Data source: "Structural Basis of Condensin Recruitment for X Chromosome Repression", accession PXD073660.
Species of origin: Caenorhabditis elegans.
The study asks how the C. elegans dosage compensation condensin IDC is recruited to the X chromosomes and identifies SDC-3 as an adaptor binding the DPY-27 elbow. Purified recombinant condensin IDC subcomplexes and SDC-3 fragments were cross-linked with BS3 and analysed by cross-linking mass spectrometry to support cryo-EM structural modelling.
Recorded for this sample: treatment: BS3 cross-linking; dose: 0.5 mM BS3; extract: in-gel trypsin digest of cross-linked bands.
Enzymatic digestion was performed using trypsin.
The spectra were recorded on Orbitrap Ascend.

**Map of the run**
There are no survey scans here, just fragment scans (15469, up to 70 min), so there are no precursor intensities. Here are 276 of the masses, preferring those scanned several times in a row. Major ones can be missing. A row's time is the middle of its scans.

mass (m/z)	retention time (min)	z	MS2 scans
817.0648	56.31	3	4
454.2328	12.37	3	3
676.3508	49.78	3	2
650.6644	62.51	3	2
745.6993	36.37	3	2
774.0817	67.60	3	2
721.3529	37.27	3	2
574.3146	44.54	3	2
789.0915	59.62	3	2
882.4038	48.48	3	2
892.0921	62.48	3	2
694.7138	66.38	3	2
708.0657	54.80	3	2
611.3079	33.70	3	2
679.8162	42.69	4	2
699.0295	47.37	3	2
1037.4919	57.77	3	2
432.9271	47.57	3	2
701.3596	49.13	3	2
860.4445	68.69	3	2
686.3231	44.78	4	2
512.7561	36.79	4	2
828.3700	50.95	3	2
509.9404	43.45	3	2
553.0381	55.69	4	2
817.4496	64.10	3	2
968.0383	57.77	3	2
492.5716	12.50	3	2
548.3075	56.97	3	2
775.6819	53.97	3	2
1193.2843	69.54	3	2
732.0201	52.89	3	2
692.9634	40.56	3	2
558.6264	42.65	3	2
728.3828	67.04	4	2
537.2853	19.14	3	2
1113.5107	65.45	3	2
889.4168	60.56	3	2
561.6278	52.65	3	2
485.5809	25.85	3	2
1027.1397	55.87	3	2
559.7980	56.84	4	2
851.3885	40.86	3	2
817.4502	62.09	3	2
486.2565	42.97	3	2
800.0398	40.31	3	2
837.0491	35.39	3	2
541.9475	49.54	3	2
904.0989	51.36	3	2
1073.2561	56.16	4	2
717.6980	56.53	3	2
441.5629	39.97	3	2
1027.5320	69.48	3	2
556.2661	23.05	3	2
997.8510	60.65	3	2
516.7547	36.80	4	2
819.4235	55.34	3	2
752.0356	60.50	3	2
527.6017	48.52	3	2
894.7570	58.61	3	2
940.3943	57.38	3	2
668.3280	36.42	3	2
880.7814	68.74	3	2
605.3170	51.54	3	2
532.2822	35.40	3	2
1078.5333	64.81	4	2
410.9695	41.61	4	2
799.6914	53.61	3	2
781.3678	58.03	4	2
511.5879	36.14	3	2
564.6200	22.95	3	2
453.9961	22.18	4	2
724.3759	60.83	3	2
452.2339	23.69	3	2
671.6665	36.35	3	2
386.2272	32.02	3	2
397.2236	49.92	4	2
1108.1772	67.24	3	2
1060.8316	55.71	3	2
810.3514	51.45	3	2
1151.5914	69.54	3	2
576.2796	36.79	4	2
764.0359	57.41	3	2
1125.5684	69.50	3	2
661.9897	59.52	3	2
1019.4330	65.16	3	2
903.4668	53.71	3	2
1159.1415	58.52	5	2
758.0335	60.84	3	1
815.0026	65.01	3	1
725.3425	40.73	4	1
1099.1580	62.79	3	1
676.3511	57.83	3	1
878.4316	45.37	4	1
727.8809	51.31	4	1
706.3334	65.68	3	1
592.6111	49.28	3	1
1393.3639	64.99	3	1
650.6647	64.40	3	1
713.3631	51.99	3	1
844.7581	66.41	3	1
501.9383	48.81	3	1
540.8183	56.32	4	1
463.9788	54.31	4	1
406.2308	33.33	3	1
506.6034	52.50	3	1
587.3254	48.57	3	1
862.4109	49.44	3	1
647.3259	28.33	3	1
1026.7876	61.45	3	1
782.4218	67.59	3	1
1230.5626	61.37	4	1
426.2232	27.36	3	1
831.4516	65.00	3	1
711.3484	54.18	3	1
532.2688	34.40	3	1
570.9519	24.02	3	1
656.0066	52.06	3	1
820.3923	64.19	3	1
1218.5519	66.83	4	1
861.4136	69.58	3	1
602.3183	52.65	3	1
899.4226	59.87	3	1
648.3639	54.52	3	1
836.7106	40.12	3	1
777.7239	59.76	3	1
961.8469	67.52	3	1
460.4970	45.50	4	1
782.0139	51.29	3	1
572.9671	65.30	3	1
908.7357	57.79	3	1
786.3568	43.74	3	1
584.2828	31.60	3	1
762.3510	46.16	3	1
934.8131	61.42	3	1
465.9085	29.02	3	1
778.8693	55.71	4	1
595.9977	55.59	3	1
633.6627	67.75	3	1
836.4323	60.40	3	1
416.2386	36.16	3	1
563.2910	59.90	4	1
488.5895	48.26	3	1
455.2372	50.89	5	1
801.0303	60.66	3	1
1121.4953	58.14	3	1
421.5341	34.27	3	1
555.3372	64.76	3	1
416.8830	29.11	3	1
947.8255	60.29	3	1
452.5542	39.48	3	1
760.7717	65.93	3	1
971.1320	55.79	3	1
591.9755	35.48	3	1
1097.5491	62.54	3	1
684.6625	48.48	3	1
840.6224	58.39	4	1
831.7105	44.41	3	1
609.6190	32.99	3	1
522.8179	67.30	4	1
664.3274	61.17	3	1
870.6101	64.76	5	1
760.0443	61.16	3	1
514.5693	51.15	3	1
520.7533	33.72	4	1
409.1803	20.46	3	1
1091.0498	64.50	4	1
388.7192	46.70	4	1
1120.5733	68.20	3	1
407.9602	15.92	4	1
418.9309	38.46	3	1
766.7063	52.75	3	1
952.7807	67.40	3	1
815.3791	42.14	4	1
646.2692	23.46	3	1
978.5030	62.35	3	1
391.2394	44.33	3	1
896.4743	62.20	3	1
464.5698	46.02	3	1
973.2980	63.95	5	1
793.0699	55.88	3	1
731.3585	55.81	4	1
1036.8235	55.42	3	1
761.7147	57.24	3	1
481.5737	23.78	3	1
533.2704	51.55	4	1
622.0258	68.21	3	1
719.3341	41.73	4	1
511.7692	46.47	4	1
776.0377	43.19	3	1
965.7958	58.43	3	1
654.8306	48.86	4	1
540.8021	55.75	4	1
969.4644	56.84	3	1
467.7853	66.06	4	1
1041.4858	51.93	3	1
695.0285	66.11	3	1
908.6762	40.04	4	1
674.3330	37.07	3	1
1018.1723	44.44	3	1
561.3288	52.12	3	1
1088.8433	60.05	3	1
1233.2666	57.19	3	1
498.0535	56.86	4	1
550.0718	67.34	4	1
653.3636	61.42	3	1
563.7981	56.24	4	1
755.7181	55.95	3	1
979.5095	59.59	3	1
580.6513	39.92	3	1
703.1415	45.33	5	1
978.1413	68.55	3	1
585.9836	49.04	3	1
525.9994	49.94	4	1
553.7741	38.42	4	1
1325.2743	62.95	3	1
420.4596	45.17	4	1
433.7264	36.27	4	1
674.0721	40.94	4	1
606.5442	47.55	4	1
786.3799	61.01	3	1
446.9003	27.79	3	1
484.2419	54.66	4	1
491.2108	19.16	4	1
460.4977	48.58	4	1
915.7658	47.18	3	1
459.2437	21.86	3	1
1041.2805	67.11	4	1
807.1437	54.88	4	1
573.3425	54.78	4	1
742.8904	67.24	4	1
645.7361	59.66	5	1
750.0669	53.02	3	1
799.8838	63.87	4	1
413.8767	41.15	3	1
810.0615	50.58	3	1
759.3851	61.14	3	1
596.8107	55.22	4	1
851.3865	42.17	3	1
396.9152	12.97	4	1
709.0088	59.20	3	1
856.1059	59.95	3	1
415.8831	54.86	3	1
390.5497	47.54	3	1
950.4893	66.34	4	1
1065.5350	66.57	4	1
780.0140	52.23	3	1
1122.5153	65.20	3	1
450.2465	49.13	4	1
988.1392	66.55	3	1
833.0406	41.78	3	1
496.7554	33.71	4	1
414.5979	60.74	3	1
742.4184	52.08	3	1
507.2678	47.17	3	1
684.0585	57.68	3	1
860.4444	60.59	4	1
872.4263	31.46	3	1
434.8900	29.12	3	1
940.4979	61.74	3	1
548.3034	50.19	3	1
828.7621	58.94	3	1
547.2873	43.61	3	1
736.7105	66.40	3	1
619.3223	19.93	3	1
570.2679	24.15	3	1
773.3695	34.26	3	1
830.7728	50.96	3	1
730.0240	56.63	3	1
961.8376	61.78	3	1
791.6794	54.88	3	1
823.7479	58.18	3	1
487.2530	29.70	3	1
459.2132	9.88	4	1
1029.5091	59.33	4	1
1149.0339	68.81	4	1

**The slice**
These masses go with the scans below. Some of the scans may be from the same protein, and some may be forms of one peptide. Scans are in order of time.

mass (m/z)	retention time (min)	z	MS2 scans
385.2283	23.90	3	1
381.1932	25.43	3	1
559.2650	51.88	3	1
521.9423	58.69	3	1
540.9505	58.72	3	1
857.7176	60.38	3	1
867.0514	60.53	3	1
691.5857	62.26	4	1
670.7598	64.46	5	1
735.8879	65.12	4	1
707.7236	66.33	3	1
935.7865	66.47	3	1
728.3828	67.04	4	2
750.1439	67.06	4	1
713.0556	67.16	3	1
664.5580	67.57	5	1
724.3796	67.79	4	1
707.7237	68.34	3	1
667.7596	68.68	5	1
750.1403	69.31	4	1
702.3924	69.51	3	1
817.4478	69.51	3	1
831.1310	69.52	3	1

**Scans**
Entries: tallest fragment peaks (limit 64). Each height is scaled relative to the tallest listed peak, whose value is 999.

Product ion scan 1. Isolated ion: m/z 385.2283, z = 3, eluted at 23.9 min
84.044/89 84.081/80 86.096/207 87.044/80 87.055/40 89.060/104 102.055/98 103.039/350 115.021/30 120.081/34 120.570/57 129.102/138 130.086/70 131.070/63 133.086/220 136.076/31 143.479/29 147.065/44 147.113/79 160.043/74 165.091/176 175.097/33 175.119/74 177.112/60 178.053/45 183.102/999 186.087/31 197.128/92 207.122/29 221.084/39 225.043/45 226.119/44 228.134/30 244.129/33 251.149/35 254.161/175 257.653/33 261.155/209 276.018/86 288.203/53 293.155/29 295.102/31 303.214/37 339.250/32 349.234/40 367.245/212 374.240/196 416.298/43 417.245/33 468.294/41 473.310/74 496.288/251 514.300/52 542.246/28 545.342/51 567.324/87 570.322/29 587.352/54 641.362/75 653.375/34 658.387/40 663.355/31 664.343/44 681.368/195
Peak labels: 84.044 imm(E-H2O), 84.081 imm(K-NH3), 86.096 imm(L/I), 87.055 imm(N), 102.055 imm(E), 129.102 y1-H2O, 130.086 y1-NH3, 147.113 y1, 175.119 b3-H2O++, 244.129 y2-NH3, 254.161 b2, 261.155 y2, 339.250 a3, 349.234 b3-H2O, 367.245 b3, 374.240 y3, 468.294 a4, 473.310 y4, 496.288 b4, 567.324 b5, 570.322 y5-NH3, 587.352 y5, 641.362 y6-NH3, 653.375 a6, 658.387 y6, 663.355 b6-H2O, 664.343 b6-NH3, 681.368 b6
Best hit: RPIEANVINK (very strong)

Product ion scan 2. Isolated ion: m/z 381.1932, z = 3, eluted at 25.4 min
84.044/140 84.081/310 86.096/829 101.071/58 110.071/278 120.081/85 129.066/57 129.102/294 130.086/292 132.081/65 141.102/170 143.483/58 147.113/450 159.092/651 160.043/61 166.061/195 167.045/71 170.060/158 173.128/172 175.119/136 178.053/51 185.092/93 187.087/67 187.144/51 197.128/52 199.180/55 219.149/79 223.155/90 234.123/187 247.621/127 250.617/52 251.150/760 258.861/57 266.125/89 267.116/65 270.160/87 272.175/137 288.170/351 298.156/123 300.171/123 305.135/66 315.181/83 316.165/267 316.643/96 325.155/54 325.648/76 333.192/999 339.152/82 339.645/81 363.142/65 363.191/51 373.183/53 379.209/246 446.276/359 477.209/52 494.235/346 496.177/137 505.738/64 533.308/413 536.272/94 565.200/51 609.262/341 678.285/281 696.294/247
Peak labels: 84.044 imm(Q-NH3), 84.081 imm(K-NH3), 86.096 imm(L/I), 101.071 imm(Q), 110.071 imm(H), 129.102 y1-H2O, 130.086 y1-NH3, 147.113 y1, 159.092 imm(W), 223.155 a2, 247.621 b4++, 251.150 b2, 266.125 int. HQ, 272.175 int. LW-CO, 300.171 int. LW, 305.135 b5++, 315.181 y2-H2O, 316.165 y2-NH3, 333.192 y2, 339.645 b6-H2O++, 373.183 y6-H2O++, 379.209 b3, 446.276 y3, 477.209 b4-NH3, 494.235 b4, 496.177 int. HQDD, 505.738 y8-H2O++, 533.308 y4, 609.262 b5, 678.285 b6-H2O, 696.294 b6
Best hit: IHQDDSLWK (very strong)

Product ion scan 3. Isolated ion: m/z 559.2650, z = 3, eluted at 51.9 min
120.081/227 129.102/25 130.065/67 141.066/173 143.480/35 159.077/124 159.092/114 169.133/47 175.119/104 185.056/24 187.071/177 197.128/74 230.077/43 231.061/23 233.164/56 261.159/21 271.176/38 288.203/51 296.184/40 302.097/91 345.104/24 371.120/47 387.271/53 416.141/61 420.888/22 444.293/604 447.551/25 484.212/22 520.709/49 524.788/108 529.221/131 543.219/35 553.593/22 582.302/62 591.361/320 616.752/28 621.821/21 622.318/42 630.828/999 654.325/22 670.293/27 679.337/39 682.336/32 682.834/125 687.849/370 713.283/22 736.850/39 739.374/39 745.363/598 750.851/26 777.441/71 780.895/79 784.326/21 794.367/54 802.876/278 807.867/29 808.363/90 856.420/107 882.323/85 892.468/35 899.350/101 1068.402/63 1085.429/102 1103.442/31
Peak labels: 120.081 imm(F), 159.077 a2, 159.092 imm(W), 175.119 y1, 187.071 b2, 230.077 int. DN, 231.061 int. DD, 271.176 y2-NH3, 288.203 y2, 296.184 y5++, 302.097 b3, 345.104 int. DDN, 387.271 y3, 416.141 b4, 444.293 y4, 484.212 int. PDRD, 524.788 y8++, 543.219 b9++, 553.593 prec-NH3+++, 582.302 y9++, 591.361 y5, 616.752 b10++, 621.821 y10-H2O++, 622.318 y10-NH3++, 630.828 y10++, 670.293 int. PDRDW, 679.337 y11-NH3++, 687.849 y11++, 736.850 y12-NH3++, 745.363 y12++, 777.441 y6, 784.326 b7, 794.367 y13-NH3++, 802.876 y13++, 882.323 b8-NH3, 892.468 y7, 899.350 b8, 1068.402 b9-NH3, 1085.429 b9
Best hit: ADDNPDRDWFGVIR (very strong)

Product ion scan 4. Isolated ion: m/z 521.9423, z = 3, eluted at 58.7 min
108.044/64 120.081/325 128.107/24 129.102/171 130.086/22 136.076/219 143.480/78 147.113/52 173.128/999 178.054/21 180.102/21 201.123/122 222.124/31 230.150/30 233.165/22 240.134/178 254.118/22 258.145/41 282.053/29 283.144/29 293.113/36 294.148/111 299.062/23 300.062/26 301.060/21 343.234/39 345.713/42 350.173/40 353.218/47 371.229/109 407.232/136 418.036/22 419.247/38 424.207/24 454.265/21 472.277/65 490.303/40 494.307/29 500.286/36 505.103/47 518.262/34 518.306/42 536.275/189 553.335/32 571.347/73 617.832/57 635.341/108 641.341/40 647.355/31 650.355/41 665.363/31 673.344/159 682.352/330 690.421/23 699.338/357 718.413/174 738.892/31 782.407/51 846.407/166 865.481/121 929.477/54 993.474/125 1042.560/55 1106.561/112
Peak labels: 120.081 imm(F), 129.102 y1-H2O, 130.086 y1-NH3, 136.076 imm(Y), 147.113 y1, 173.128 a2, 201.123 b2, 230.150 y2-CH4SO, 240.134 int. EK-H2O, 258.145 int. EK, 293.113 int. YE, 294.148 y2, 343.234 y3-CH4SO, 350.173 y5++, 353.218 int. IEK-H2O, 371.229 int. IEK, 407.232 y3, 472.277 y4-CH4SO, 518.262 y4-H2O, 536.275 y4, 553.335 b5-H2O, 571.347 b5, 617.832 y9++, 635.341 y5-CH4SO, 650.355 y10-CH4SO++, 673.344 y10-H2O++, 682.352 y10++, 690.421 a6, 699.338 y5, 718.413 b6, 738.892 y11++, 782.407 prec++, 846.407 y6, 865.481 b7, 929.477 y7-CH4SO, 993.474 y7, 1042.560 y8-CH4SO, 1106.561 y8
Best hit: SIEKLFFYEIM[Oxidation]K (very strong)

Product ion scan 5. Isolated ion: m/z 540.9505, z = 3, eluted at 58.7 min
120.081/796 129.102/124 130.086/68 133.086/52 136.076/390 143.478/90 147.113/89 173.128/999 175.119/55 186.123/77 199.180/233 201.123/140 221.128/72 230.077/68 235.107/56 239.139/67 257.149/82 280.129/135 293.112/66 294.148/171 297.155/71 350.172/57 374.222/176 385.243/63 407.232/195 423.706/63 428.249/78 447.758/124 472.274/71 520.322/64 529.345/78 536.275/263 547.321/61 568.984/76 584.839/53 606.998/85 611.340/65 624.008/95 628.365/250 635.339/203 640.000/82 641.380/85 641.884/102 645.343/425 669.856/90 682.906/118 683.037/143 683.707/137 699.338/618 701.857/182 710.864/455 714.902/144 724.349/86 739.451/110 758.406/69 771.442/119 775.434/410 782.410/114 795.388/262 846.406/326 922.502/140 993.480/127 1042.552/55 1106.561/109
Compared with scan 4, this peptide measures about 57.02 Da heavier. The peaks in common include that scan's y2, y3, y4, y5, y5++, y6, y7 and y8. Moved by the same mass, divided by the ion's charge: scan 4's b5 to 628.365, b6 to 775.434, b7 to 922.502, y10++ to 710.864.
Peak labels: 120.081 imm(F), 129.102 y1-H2O, 130.086 y1-NH3, 136.076 imm(Y), 147.113 y1, 173.128 a2, 201.123 b2, 293.112 int. YE, 294.148 y2, 350.172 y5++, 407.232 y3, 423.706 y6++, 428.249 int. IEK[Carbamidomethyl], 472.274 y4-CH4SO, 536.275 y4, 611.340 b5-NH3, 628.365 b5, 635.339 y5-CH4SO, 699.338 y5, 701.857 y10-H2O++, 710.864 y10++, 758.406 b6-NH3, 775.434 b6, 782.410 y6-CH4SO, 846.406 y6, 922.502 b7, 993.480 y7, 1106.561 y8
Best hit: SIEK[Carbamidomethyl]LFFYEIM[Oxidation]K (weak); SIE[Carbamidomethyl]KLFFYEIM[Oxidation]K (very weak)
The site of the modification is ambiguous.

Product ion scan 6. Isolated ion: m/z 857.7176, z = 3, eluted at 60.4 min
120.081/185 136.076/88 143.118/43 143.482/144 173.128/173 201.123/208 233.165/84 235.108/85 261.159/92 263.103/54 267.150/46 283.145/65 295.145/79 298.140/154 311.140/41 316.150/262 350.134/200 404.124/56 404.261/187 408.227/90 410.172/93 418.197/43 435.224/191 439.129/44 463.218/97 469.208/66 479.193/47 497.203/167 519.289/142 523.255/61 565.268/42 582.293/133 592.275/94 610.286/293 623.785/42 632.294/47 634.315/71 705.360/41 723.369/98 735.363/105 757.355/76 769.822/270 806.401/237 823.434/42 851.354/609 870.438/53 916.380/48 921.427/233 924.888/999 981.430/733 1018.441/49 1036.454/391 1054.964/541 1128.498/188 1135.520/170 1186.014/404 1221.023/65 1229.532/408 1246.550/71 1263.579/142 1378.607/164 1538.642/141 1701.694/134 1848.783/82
Peak labels: 120.081 imm(F), 136.076 imm(Y), 173.128 a2, 201.123 b2, 233.165 int. FL-CO, 235.108 int. DF-CO, 261.159 int. FL, 263.103 int. DF, 267.150 int. FF-CO, 283.145 int. FY-CO, 295.145 int. FF, 298.140 b3-H2O, 311.140 int. FY, 316.150 b3, 350.134 int. SDF, 404.124 int. C[Carbamidomethyl]DQ, 404.261 y3, 408.227 int. FFL, 410.172 int. DFF, 435.224 a4, 439.129 int. YC[Carbamidomethyl]D, 463.218 b4, 497.203 int. SDFF, 519.289 y4, 523.255 int. DFFL, 582.293 a5, 592.275 b5-H2O, 610.286 b5, 623.785 y11-NH3++, 632.294 y11++, 634.315 y5, 705.360 b6-H2O, 723.369 b6, 735.363 y6, 769.822 y13++, 806.401 y7, 851.354 y14++, 870.438 b7, 916.380 y15-NH3++, 921.427 y8, 924.888 y15++, 981.430 y16++, 1018.441 y9-H2O, 1036.454 y9, 1054.964 y17++, 1128.498 y18++, 1135.520 y10, 1186.014 y19++, 1221.023 y20-NH3++, 1229.532 y20++, 1246.550 y11-NH3, 1263.579 y11, 1378.607 y12, 1538.642 y13, 1701.694 y14, 1848.783 y15
Best hit: ISDFFLFYC[Carbamidomethyl]DQVDDATDDTRK (very strong)

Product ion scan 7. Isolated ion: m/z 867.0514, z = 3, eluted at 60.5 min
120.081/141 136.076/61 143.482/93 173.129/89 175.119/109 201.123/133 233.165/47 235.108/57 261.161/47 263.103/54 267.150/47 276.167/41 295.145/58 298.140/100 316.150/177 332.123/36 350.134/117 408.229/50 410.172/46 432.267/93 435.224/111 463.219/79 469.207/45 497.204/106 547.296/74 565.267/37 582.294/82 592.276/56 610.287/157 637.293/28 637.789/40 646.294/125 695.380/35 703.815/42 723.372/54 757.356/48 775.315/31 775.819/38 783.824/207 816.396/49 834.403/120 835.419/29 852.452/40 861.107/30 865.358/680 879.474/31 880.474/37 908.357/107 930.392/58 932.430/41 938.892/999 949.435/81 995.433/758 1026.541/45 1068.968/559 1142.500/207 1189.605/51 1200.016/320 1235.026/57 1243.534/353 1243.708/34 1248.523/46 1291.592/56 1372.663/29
Against scan 6, the neutral mass is about 28.00 Da heavier. Shared peaks include that scan's b2, b3, b4, b5 and b6. Moved by the same mass, divided by the ion's charge: scan 6's y7 to 834.403, y8 to 949.435, y11 to 1291.592, y11++ to 646.294, y13++ to 783.824.
Peak labels: 120.081 imm(F), 136.076 imm(Y), 173.129 a2, 201.123 b2, 233.165 int. FL-CO, 235.108 int. DF-CO, 261.161 int. FL, 263.103 int. DF, 267.150 int. FF-CO, 295.145 int. FF, 298.140 b3-H2O, 316.150 b3, 332.123 int. SDF-H2O, 350.134 int. SDF, 408.229 int. FFL, 410.172 int. DFF, 435.224 a4, 463.219 b4, 497.204 int. SDFF, 582.294 a5, 592.276 b5-H2O, 610.287 b5, 637.293 y11-H2O++, 637.789 y11-NH3++, 646.294 y11++, 695.380 a6, 703.815 y12++, 723.372 b6, 775.315 y13-NH3++, 775.819 y13-NH3++ isotope, 783.824 y13++, 816.396 y7-H2O, 834.403 y7, 865.358 y14++, 938.892 y15++, 949.435 y8, 995.433 y16++, 1068.968 y17++, 1142.500 y18++, 1200.016 y19++, 1235.026 y20-NH3++, 1243.534 y20++, 1291.592 y11
Best hit: ISDFFLFYC[Carbamidomethyl]DQVDDATDDT[Formyl]RK (strong)

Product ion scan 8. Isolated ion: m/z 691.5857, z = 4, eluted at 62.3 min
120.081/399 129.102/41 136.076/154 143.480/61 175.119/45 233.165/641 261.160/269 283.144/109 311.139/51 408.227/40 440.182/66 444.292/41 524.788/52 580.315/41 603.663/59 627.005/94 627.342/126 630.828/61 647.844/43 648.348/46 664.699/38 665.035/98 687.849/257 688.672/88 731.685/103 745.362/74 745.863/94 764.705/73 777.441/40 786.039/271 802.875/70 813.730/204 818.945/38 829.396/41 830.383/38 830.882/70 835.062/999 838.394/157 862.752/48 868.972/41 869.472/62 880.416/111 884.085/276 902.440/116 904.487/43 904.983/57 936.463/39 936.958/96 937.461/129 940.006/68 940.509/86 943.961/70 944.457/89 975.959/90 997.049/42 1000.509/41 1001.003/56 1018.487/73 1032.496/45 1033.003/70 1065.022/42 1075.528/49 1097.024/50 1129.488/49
Against scan 3, this peptide measures about 1087.54 Da heavier. The peaks in common include scan 3's y1, y4, y6, y8++, y10++, y11++, y12++ and y13++.
Peak labels: 120.081 imm(F), 136.076 imm(Y), 175.119 y1, 233.165 a2, 261.160 b2, 283.144 int. FY-CO, 311.139 int. FY, 408.227 b3, 440.182 int. FYE, 444.292 y4, 524.788 y8++, 630.828 y10++, 687.849 y11++, 688.672 y17+++, 731.685 y18+++, 745.362 y12++, 745.863 y12++ isotope, 777.441 y6, 786.039 y19+++, 802.875 y13++, 829.396 y14-H2O++, 835.062 y20+++, 838.394 y14++, 884.085 y21+++, 902.440 y15++, 943.961 y16-CH4SO++, 944.457 y16-CH4SO++ isotope, 975.959 y16++, 1000.509 y17-CH4SO++, 1001.003 y17-CH4SO++ isotope, 1032.496 y17++, 1033.003 y17++ isotope, 1065.022 y18-CH4SO++, 1097.024 y18++
Best hit: LFFYEIM[Oxidation]KADDNPDRDWFGVIR (very strong)

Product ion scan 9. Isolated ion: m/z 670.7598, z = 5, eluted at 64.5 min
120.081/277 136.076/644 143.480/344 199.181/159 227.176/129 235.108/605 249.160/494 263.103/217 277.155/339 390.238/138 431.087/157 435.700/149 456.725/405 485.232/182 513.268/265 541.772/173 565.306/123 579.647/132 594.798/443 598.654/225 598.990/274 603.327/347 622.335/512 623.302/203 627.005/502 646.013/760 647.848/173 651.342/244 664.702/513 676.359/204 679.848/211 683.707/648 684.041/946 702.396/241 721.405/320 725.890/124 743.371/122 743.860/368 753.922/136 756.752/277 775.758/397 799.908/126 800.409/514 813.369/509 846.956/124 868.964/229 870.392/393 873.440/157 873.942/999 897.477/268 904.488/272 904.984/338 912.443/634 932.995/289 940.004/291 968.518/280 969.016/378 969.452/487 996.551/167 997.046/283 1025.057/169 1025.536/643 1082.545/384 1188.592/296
Peak labels: 136.076 imm(Y), 390.238 int. IYL, 456.725 b8++, 513.268 b9++, 594.798 b10++, 598.654 y15+++, 598.990 y15+++ isotope, 622.335 y16+++, 646.013 y17+++, 651.342 b11++, 676.359 y11++, 683.707 y18+++, 684.041 y18+++ isotope, 721.405 y19+++, 725.890 y12++, 775.758 y20+++, 813.369 b7, 846.956 y14++, 897.477 y15++, 912.443 b8, 932.995 y16++, 968.518 y17++, 969.016 y17++ isotope, 1025.057 y18++, 1025.536 b9, 1188.592 b10
Best hit: DRPSVEEVIYLLAATELVHVDSDK[Carbamidomethyl]NKVPR (very weak); DRPSVEEVIYLLAATELVHVDSDKNK[Carbamidomethyl]VPR (very weak); DRPSVEEVIYLLAATELVH[Carbamidomethyl]VDSDKNKVPR (very weak)
The site of the modification is ambiguous.

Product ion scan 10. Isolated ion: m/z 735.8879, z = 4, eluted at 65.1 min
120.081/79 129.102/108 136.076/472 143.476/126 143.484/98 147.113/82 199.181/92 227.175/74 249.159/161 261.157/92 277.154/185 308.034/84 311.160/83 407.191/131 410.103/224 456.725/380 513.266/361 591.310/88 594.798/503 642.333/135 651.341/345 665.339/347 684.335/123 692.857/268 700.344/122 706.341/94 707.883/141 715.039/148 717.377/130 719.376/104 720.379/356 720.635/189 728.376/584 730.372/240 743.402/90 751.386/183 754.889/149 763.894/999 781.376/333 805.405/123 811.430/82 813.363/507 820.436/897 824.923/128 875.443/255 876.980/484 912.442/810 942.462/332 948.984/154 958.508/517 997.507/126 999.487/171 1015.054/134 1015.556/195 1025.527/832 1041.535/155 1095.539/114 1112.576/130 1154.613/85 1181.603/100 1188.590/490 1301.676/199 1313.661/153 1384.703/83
Peak labels: 129.102 y1-H2O, 136.076 imm(Y), 147.113 y1, 199.181 int. LL-CO, 227.175 int. LL, 249.159 int. IY-CO, 261.157 y2, 277.154 int. IY, 407.191 b7++, 456.725 b8++, 513.266 b9++, 591.310 y5, 594.798 b10++, 642.333 y11++, 651.341 b11++, 684.335 b6, 692.857 y12++, 706.341 y6, 707.883 b12++, 719.376 y13-H2O++, 728.376 y13++, 743.402 b13++, 754.889 y14-H2O++, 763.894 y14++, 805.405 y7, 811.430 y15-H2O++, 820.436 y15++, 876.980 y16++, 912.442 b8, 942.462 y8, 958.508 y17++, 1015.054 y18++, 1015.556 y18++ isotope, 1025.527 b9, 1041.535 y9, 1154.613 y10, 1188.590 b10, 1301.676 b11, 1384.703 y12
Best hit: DRPSVEEVIYLLAATELVHVDSDKNK (very strong)

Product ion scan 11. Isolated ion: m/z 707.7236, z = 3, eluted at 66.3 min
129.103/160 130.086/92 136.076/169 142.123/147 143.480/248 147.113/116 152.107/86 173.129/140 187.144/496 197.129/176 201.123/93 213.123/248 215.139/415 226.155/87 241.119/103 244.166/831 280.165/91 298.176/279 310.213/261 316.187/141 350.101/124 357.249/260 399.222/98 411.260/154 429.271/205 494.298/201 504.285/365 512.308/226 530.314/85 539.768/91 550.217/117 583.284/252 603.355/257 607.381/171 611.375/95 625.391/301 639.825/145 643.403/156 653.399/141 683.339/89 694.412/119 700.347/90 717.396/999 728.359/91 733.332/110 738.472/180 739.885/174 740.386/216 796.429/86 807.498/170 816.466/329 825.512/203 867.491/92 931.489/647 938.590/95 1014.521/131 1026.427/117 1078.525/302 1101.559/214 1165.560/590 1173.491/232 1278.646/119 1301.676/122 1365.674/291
Peak labels: 129.103 y1-H2O, 130.086 y1-NH3, 147.113 y1, 173.129 int. LS-CO, 187.144 a2, 197.129 b2-H2O, 201.123 int. LS, 215.139 b2, 226.155 y2-H2O, 244.166 y2, 298.176 int. TIT-H2O, 310.213 b3-H2O, 316.187 int. TIT, 350.101 int. SM[Oxidation]D, 357.249 y3, 411.260 b4-H2O, 429.271 b4, 504.285 y4, 512.308 b5-H2O, 530.314 b5, 539.768 y9++, 583.284 y10++, 603.355 y5, 625.391 b6-H2O, 639.825 y11++, 643.403 b6, 653.399 y6-CH4SO, 683.339 y12++, 717.396 y6, 738.472 b7-H2O, 739.885 y13++, 740.386 y13++ isotope, 796.429 y14++, 816.466 y7, 825.512 b8-H2O, 867.491 y8-CH4SO, 931.489 y8, 938.590 b9-H2O, 1078.525 y9, 1101.559 y10-CH4SO, 1165.560 y10, 1278.646 y11, 1301.676 y12-CH4SO, 1365.674 y12
Best hit: LTITTILSLSM[Oxidation]DVNVM[Oxidation]LPK (very strong)

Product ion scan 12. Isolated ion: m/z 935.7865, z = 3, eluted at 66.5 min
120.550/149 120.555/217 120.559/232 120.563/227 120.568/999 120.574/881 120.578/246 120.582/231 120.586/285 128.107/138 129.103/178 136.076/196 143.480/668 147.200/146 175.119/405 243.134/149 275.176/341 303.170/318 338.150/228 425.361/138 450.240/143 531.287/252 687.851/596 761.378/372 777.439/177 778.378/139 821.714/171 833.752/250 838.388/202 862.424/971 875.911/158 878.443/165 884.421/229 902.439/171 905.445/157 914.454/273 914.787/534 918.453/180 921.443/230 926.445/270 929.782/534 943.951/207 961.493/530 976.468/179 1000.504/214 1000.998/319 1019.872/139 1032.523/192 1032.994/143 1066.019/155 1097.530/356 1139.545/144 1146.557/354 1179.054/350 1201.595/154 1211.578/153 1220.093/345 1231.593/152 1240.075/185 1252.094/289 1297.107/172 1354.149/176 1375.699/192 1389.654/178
Peak labels: 128.107 a1, 136.076 imm(Y), 175.119 y1, 275.176 a2, 303.170 b2, 450.240 b3, 687.851 y11++, 777.439 y6, 838.388 y14++, 902.439 y15++, 914.454 prec-CH4SO+++, 914.787 prec-CH4SO+++ isotope, 929.782 prec-H2O+++, 1146.557 y9-NH3, 1201.595 b9, 1220.093 y20-CH4SO++, 1252.094 y20++
Best hit: [Acetyl]-LFFYEIM[Oxidation]KADDNPDRDWFGVIR (very weak)

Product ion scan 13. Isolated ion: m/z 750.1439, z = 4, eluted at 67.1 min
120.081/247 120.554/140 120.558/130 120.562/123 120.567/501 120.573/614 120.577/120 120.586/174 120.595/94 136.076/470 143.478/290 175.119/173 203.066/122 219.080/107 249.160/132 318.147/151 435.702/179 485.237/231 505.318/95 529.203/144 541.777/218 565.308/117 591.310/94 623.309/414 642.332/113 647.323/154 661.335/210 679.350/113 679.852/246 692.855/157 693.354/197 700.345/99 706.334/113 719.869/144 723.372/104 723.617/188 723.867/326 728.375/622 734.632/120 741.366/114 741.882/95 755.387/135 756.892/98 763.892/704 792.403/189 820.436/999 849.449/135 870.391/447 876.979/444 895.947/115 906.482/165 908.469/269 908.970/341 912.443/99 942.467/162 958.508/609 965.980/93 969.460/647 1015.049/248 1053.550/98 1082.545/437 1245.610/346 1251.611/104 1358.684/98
Peak labels: 136.076 imm(Y), 203.066 int. DS, 435.702 b7++, 485.237 b8++, 541.777 b9++, 591.310 y5, 623.309 b10++, 642.332 y11++, 679.852 b11++, 692.855 y12++, 693.354 y12++ isotope, 706.334 y6, 719.869 y13-NH3++, 728.375 y13++, 755.387 y14-NH3++, 763.892 y14++, 820.436 y15++, 849.449 b15-NH3++, 870.391 b7, 876.979 y16++, 942.467 y8, 958.508 y17++, 969.460 b8, 1015.049 y18++, 1082.545 b9, 1245.610 b10, 1358.684 b11
Best hit: D[Carbamidomethyl]RPSVEEVIYLLAATELVHVDSDKNK (very weak); DRPSVEE[Carbamidomethyl]VIYLLAATELVHVDSDKNK (very weak); DRPSVE[Carbamidomethyl]EVIYLLAATELVHVDSDKNK (very weak)
The site of the modification is ambiguous.

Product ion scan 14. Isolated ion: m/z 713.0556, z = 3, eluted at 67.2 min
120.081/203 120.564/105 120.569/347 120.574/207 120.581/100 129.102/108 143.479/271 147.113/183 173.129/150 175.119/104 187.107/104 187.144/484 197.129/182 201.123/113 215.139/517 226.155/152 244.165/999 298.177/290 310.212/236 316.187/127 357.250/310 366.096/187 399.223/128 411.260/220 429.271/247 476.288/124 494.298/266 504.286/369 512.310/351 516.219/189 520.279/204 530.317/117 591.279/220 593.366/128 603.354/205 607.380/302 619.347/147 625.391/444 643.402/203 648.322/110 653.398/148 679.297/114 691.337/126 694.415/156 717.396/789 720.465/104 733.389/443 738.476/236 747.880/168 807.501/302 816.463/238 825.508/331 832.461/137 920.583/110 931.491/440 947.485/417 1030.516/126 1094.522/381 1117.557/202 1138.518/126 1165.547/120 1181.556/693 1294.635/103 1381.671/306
Relative to scan 11, the neutral mass is about 16.00 Da heavier. Recurring here: scan 11's b2, b4, b5, b6, y1, y2 and y3. Moved by the same mass: that scan's y4 to 520.279, y5 to 619.347, y6 to 733.389, y7 to 832.461, y8 to 947.485.
Peak labels: 129.102 y1-H2O, 147.113 y1, 173.129 int. LS-CO, 187.144 a2, 197.129 b2-H2O, 201.123 int. LS, 215.139 b2, 226.155 y2-H2O, 244.165 y2, 298.177 int. TIT-H2O, 310.212 b3-H2O, 316.187 int. TIT, 357.250 y3, 411.260 b4-H2O, 429.271 b4, 512.310 b5-H2O, 520.279 y4, 530.317 b5, 591.279 y10++, 619.347 y5, 625.391 b6-H2O, 643.402 b6, 691.337 y12++, 733.389 y6, 738.476 b7-H2O, 747.880 y13++, 825.508 b8-H2O, 832.461 y7, 947.485 y8, 1094.522 y9, 1117.557 y10-CH4SO, 1181.556 y10, 1294.635 y11, 1381.671 y12
Best hit: LTITTILSLSM[Oxidation]DVNVM[Dioxidation]LPK (strong)

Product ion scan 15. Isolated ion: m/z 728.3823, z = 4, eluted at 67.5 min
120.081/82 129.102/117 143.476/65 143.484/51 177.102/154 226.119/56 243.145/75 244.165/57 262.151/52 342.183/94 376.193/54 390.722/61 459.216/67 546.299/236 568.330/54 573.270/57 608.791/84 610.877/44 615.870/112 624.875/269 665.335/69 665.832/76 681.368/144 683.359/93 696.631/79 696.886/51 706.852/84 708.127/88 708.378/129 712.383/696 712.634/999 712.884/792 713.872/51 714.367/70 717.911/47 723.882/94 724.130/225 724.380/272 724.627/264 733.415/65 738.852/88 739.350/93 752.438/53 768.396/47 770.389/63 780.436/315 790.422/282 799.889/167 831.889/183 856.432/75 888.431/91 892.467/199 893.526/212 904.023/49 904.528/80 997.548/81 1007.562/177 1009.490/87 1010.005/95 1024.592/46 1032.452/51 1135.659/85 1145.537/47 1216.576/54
Peak labels: 262.151 y2, 342.183 y6++, 376.193 y3, 390.722 b7++, 459.216 y8++, 546.299 y5, 568.330 b10++, 573.270 y10++, 608.791 y11++, 615.870 b11-H2O++, 624.875 b11++, 665.335 y12++, 665.832 y12++ isotope, 681.368 b6, 683.359 y6, 706.852 y13-CH4SO++, 712.383 prec-CH4SO++++, 712.634 prec-CH4SO++++ isotope, 712.884 prec-CH4SO++++ 2nd isotope, 717.911 b12++, 723.882 prec-H2O++++, 724.130 prec-NH3++++, 724.380 prec-NH3++++ isotope, 724.627 prec-NH3++++ 2nd isotope, 738.852 y13++, 739.350 y13++ isotope, 752.438 a7, 770.389 y7, 780.436 b7, 799.889 y14-CH4SO++, 831.889 y14++, 856.432 y15-CH4SO++, 888.431 y15++, 893.526 b8, 997.548 b17++, 1007.562 b9, 1032.452 y9, 1135.659 b10, 1145.537 y10, 1216.576 y11
Best hit: RPIEANVINKLWM[Oxidation]IALDM[Oxidation]SHGINSR (very strong)

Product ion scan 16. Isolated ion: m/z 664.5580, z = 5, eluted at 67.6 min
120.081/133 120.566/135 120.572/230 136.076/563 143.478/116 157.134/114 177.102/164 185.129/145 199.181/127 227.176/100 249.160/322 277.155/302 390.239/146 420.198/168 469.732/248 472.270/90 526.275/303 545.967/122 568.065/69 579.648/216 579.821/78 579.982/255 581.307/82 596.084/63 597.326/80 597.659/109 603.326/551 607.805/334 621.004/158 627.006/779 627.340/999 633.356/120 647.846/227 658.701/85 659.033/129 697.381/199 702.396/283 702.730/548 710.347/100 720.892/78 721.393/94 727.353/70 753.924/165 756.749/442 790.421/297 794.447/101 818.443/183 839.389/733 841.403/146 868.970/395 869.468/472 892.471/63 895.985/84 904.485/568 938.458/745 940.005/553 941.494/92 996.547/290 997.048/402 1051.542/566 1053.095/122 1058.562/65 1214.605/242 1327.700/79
Peak labels: no assignments
Best hit: not identified

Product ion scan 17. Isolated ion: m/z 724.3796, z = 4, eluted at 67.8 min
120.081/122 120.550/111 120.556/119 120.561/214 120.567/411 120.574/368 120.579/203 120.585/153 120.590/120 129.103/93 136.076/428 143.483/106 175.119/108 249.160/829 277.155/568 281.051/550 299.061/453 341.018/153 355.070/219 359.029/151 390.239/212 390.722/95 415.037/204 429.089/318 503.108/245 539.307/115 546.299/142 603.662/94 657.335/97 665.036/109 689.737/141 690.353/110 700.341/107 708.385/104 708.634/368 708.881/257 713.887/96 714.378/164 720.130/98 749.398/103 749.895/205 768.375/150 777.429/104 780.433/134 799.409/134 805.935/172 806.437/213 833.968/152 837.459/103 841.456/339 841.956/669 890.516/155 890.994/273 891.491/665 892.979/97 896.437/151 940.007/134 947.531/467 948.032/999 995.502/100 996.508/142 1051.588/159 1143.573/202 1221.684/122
Peak labels: 175.119 y1, 390.722 b7++, 546.299 y5, 657.335 y12++, 708.385 prec-CH4SO++++, 720.130 prec-NH3++++, 780.433 b7
Best hit: RPIEANVINKLWM[Oxidation]IALDMSHGINSR (weak); RPIEANVINKLWMIALDM[Oxidation]SHGINSR (very weak)
The site of the modification is ambiguous.

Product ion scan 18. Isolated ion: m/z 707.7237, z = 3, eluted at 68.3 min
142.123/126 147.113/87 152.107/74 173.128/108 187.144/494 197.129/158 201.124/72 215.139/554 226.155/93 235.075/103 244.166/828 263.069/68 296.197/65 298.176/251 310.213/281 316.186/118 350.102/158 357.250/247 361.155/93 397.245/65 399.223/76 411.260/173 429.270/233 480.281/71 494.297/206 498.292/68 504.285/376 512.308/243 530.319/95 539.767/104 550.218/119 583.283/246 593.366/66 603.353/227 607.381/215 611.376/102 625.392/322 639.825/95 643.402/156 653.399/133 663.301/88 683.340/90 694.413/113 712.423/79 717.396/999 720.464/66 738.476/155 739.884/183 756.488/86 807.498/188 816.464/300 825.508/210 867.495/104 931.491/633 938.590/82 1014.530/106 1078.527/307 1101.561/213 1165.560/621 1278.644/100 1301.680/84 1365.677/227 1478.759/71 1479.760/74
Same precursor as scan 11, but 2 min later. Shared peaks include scan 11's y9++, y10, y10++, y11, y11++, y12, y12++ and y13++.
Peak labels: 147.113 y1, 173.128 int. LS-CO, 187.144 a2, 197.129 b2-H2O, 201.124 int. LS, 215.139 b2, 226.155 y2-H2O, 235.075 int. SM[Oxidation], 244.166 y2, 263.069 int. M[Oxidation]D, 298.176 int. TIT-H2O, 310.213 b3-H2O, 316.186 int. TIT, 350.102 int. SM[Oxidation]D, 357.250 y3, 361.155 int. NVM[Oxidation], 411.260 b4-H2O, 429.270 b4, 504.285 y4, 512.308 b5-H2O, 530.319 b5, 539.767 y9++, 583.283 y10++, 603.353 y5, 625.392 b6-H2O, 639.825 y11++, 643.402 b6, 653.399 y6-CH4SO, 683.340 y12++, 717.396 y6, 738.476 b7-H2O, 739.884 y13++, 756.488 b7, 816.464 y7, 825.508 b8-H2O, 867.495 y8-CH4SO, 931.491 y8, 938.590 b9-H2O, 1014.530 y9-CH4SO, 1078.527 y9, 1101.561 y10-CH4SO, 1165.560 y10, 1278.644 y11, 1301.680 y12-CH4SO, 1365.677 y12, 1478.759 y13, 1479.760 y13 isotope
Best hit: LTITTILSLSM[Oxidation]DVNVM[Oxidation]LPK (very strong)

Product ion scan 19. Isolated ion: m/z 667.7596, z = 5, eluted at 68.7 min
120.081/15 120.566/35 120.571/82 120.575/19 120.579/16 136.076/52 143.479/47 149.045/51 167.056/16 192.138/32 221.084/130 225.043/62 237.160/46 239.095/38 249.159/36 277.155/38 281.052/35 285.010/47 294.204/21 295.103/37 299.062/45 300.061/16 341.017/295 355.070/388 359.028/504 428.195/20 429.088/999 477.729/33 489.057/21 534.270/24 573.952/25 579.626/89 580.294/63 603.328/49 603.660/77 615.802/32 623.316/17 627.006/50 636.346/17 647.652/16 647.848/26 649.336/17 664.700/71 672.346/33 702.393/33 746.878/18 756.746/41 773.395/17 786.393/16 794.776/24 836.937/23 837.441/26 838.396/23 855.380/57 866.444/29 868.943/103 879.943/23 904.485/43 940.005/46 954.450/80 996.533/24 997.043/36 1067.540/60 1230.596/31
Peak labels: no assignments
Best hit: unidentified

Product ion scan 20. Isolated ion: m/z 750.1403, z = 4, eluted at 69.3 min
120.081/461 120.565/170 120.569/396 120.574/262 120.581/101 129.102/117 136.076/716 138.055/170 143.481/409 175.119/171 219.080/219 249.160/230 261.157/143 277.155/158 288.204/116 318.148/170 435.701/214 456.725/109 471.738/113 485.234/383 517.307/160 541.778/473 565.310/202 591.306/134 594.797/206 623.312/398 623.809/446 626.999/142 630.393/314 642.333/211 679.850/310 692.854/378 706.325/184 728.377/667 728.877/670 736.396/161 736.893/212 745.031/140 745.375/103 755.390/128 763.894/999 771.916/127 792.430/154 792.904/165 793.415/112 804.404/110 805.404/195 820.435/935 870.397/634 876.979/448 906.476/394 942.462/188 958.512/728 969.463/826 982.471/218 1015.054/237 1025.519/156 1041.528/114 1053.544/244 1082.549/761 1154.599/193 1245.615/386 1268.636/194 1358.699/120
Peak labels: 129.102 y1-H2O, 136.076 imm(Y), 249.160 int. IY-CO, 261.157 y2, 277.155 int. IY, 435.701 b7++, 471.738 y8++, 485.234 b8++, 541.778 b9++, 591.306 y5, 623.312 b10++, 623.809 b10++ isotope, 642.333 y11++, 679.850 b11++, 692.854 y12++, 728.377 y13++, 728.877 y13++ isotope, 736.396 b12++, 736.893 b12++ isotope, 755.390 y14-NH3++, 763.894 y14++, 771.916 b13++, 805.404 y7, 820.435 y15++, 870.397 b7, 876.979 y16++, 942.462 y8, 958.512 y17++, 969.463 b8, 1015.054 y18++, 1041.528 y9, 1082.549 b9, 1245.615 b10, 1358.699 b11
Best hit: D[Carbamidomethyl]RPSVEEVIYLLAATELVHVDSDKNK (very weak); DRPSVE[Carbamidomethyl]EVIYLLAATELVHVDSDKNK (very weak); DRPSVEE[Carbamidomethyl]VIYLLAATELVHVDSDKNK (very weak)
The site of the modification is ambiguous.

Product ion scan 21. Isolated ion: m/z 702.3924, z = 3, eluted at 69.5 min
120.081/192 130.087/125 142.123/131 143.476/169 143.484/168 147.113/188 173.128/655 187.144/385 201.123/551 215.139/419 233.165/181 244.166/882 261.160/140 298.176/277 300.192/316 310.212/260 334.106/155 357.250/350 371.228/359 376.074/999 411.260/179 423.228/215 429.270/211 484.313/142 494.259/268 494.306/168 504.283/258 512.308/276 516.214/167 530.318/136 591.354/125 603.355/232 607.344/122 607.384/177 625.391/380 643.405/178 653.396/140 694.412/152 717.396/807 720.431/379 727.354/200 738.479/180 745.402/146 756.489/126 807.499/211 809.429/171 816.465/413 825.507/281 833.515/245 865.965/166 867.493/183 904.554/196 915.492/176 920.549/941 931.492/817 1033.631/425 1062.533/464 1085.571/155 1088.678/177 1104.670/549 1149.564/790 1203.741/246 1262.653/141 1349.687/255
Relative to scan 11, this peptide measures about 15.99 Da lighter. Recurring here: that scan's y1, y2, y3, y4, y5, y6, y7 and y8. Moved by the same mass: scan 11's y9 to 1062.533, y10 to 1149.564, y11 to 1262.653, y12 to 1349.687.
Peak labels: 130.087 y1-NH3, 147.113 y1, 173.128 int. LS-CO, 187.144 a2, 201.123 int. LS, 215.139 b2, 244.166 y2, 310.212 b3-H2O, 334.106 int. SMD, 357.250 y3, 411.260 b4-H2O, 429.270 b4, 504.283 y4, 512.308 b5-H2O, 530.318 b5, 603.355 y5, 625.391 b6-H2O, 643.405 b6, 653.396 y6-CH4SO, 717.396 y6, 738.479 b7-H2O, 756.489 b7, 816.465 y7, 825.507 b8-H2O, 867.493 y8-CH4SO, 931.492 y8, 1062.533 y9, 1085.571 y10-CH4SO, 1149.564 y10, 1262.653 y11, 1349.687 y12
Best hit: LTITTILSLSMDVNVM[Oxidation]LPK (very strong)

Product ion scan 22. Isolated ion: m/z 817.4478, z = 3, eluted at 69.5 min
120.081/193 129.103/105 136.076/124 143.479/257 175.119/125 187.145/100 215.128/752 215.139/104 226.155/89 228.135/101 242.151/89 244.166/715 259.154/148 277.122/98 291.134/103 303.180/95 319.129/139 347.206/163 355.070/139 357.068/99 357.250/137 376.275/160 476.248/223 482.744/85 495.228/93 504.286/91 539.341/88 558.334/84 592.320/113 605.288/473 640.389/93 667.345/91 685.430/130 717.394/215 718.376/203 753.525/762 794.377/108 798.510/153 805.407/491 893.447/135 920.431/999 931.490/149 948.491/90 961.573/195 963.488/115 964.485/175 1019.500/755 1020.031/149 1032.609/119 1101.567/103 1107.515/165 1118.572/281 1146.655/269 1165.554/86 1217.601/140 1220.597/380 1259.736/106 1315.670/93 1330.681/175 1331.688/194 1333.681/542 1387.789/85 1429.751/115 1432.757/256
Peak labels: 120.081 imm(F), 129.103 y1-H2O, 136.076 imm(Y), 226.155 y2-H2O, 244.166 y2, 277.122 b2, 357.250 y3, 476.248 int. AYIQ, 495.228 b4, 504.286 int. YIQV, 685.430 y6, 794.377 b7, 798.510 y7, 893.447 b8, 961.573 y8, 964.485 b9, 1032.609 y9, 1146.655 y10, 1259.736 y11, 1387.789 y12
Best hit: LM[Dioxidation]AFIGEVAVQLNAYIQVTIPK (strong)

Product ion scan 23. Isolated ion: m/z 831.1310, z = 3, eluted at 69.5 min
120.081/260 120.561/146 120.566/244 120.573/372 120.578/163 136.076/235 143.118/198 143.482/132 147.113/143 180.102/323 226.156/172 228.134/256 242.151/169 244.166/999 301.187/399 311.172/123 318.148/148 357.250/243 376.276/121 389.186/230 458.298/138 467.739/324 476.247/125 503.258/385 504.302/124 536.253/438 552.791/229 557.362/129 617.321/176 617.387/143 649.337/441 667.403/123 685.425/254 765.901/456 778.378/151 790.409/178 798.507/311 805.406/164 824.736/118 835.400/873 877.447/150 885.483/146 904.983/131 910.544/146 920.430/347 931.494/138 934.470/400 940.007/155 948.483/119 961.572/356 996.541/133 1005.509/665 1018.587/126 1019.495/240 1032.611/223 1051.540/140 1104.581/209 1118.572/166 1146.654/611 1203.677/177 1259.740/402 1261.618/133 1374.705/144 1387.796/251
Against scan 22, this peptide measures about 41.05 Da heavier. The peaks in common include scan 22's y3, y6, y7, y8, y9, y10, y11 and y12.
Peak labels: 120.081 imm(F), 136.076 imm(Y), 143.118 a1, 147.113 y1, 226.156 y2-H2O, 228.134 int. VQ, 242.151 int. QL, 244.166 y2, 318.148 b2, 357.250 y3, 389.186 b3, 458.298 y4, 476.247 int. AYIQ, 536.253 b4, 557.362 y5, 649.337 b5, 685.425 y6, 798.507 y7, 835.400 b7, 934.470 b8, 961.572 y8, 1005.509 b9, 1032.611 y9, 1104.581 b10, 1146.654 y10, 1259.740 y11, 1387.796 y12
Best hit: [Carbamidomethyl]-LM[Oxidation]AFIGEVAVQLNAYIQVTIPK (strong)

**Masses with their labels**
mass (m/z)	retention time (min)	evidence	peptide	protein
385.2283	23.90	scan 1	RPIEANVINK	dpy-28
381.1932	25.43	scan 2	IHQDDSLWK	dpy-28
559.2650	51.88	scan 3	ADDNPDRDWFGVIR	dpy-28
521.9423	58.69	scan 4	SIEKLFFYEIM[Oxidation]K	dpy-28
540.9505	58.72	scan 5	SIEK[Carbamidomethyl]LFFYEIM[Oxidation]K (uncertain)	dpy-28, if the peptide is right
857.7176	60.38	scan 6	ISDFFLFYC[Carbamidomethyl]DQVDDATDDTRK	dpy-28
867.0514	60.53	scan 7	ISDFFLFYC[Carbamidomethyl]DQVDDATDDT[Formyl]RK	dpy-28
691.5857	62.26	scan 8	LFFYEIM[Oxidation]KADDNPDRDWFGVIR	dpy-28
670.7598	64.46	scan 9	DRPSVEEVIYLLAATELVHVDSDK[Carbamidomethyl]NKVPR (only a guess)	dpy-28, if the peptide is right
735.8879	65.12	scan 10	DRPSVEEVIYLLAATELVHVDSDKNK	dpy-28
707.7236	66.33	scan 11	LTITTILSLSM[Oxidation]DVNVM[Oxidation]LPK	dpy-28
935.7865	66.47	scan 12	[Acetyl]-LFFYEIM[Oxidation]KADDNPDRDWFGVIR (only a guess)	dpy-28, if the peptide is right
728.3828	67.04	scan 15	RPIEANVINKLWM[Oxidation]IALDM[Oxidation]SHGINSR	dpy-28
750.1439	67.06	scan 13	D[Carbamidomethyl]RPSVEEVIYLLAATELVHVDSDKNK (only a guess)	dpy-28, if the peptide is right
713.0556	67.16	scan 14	LTITTILSLSM[Oxidation]DVNVM[Dioxidation]LPK	dpy-28
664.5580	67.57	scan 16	no label	-
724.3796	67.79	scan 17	RPIEANVINKLWM[Oxidation]IALDMSHGINSR (only a guess)	dpy-28, if the peptide is right
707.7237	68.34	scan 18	LTITTILSLSM[Oxidation]DVNVM[Oxidation]LPK	dpy-28
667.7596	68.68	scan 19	no label	-
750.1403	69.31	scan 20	D[Carbamidomethyl]RPSVEEVIYLLAATELVHVDSDKNK (only a guess)	dpy-28, if the peptide is right
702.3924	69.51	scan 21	LTITTILSLSMDVNVM[Oxidation]LPK	dpy-28
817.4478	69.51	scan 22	LM[Dioxidation]AFIGEVAVQLNAYIQVTIPK	dpy-28
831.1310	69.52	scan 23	[Carbamidomethyl]-LM[Oxidation]AFIGEVAVQLNAYIQVTIPK	dpy-28

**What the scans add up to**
- Scans 1, 2, 3, 4, 6, 7, 8, 10, 11, 14, 15, 18, 21, 22 and 23: 10 peptides of Condensin complex subunit 1 (dpy-28, Q9U2M1). These scans cover residues 796-821, 827-851, 919-972, 984-1004 and 1025-1046 of its 1499 residues. Scans 5, 9, 12, 13, 17 and 20 may belong here too.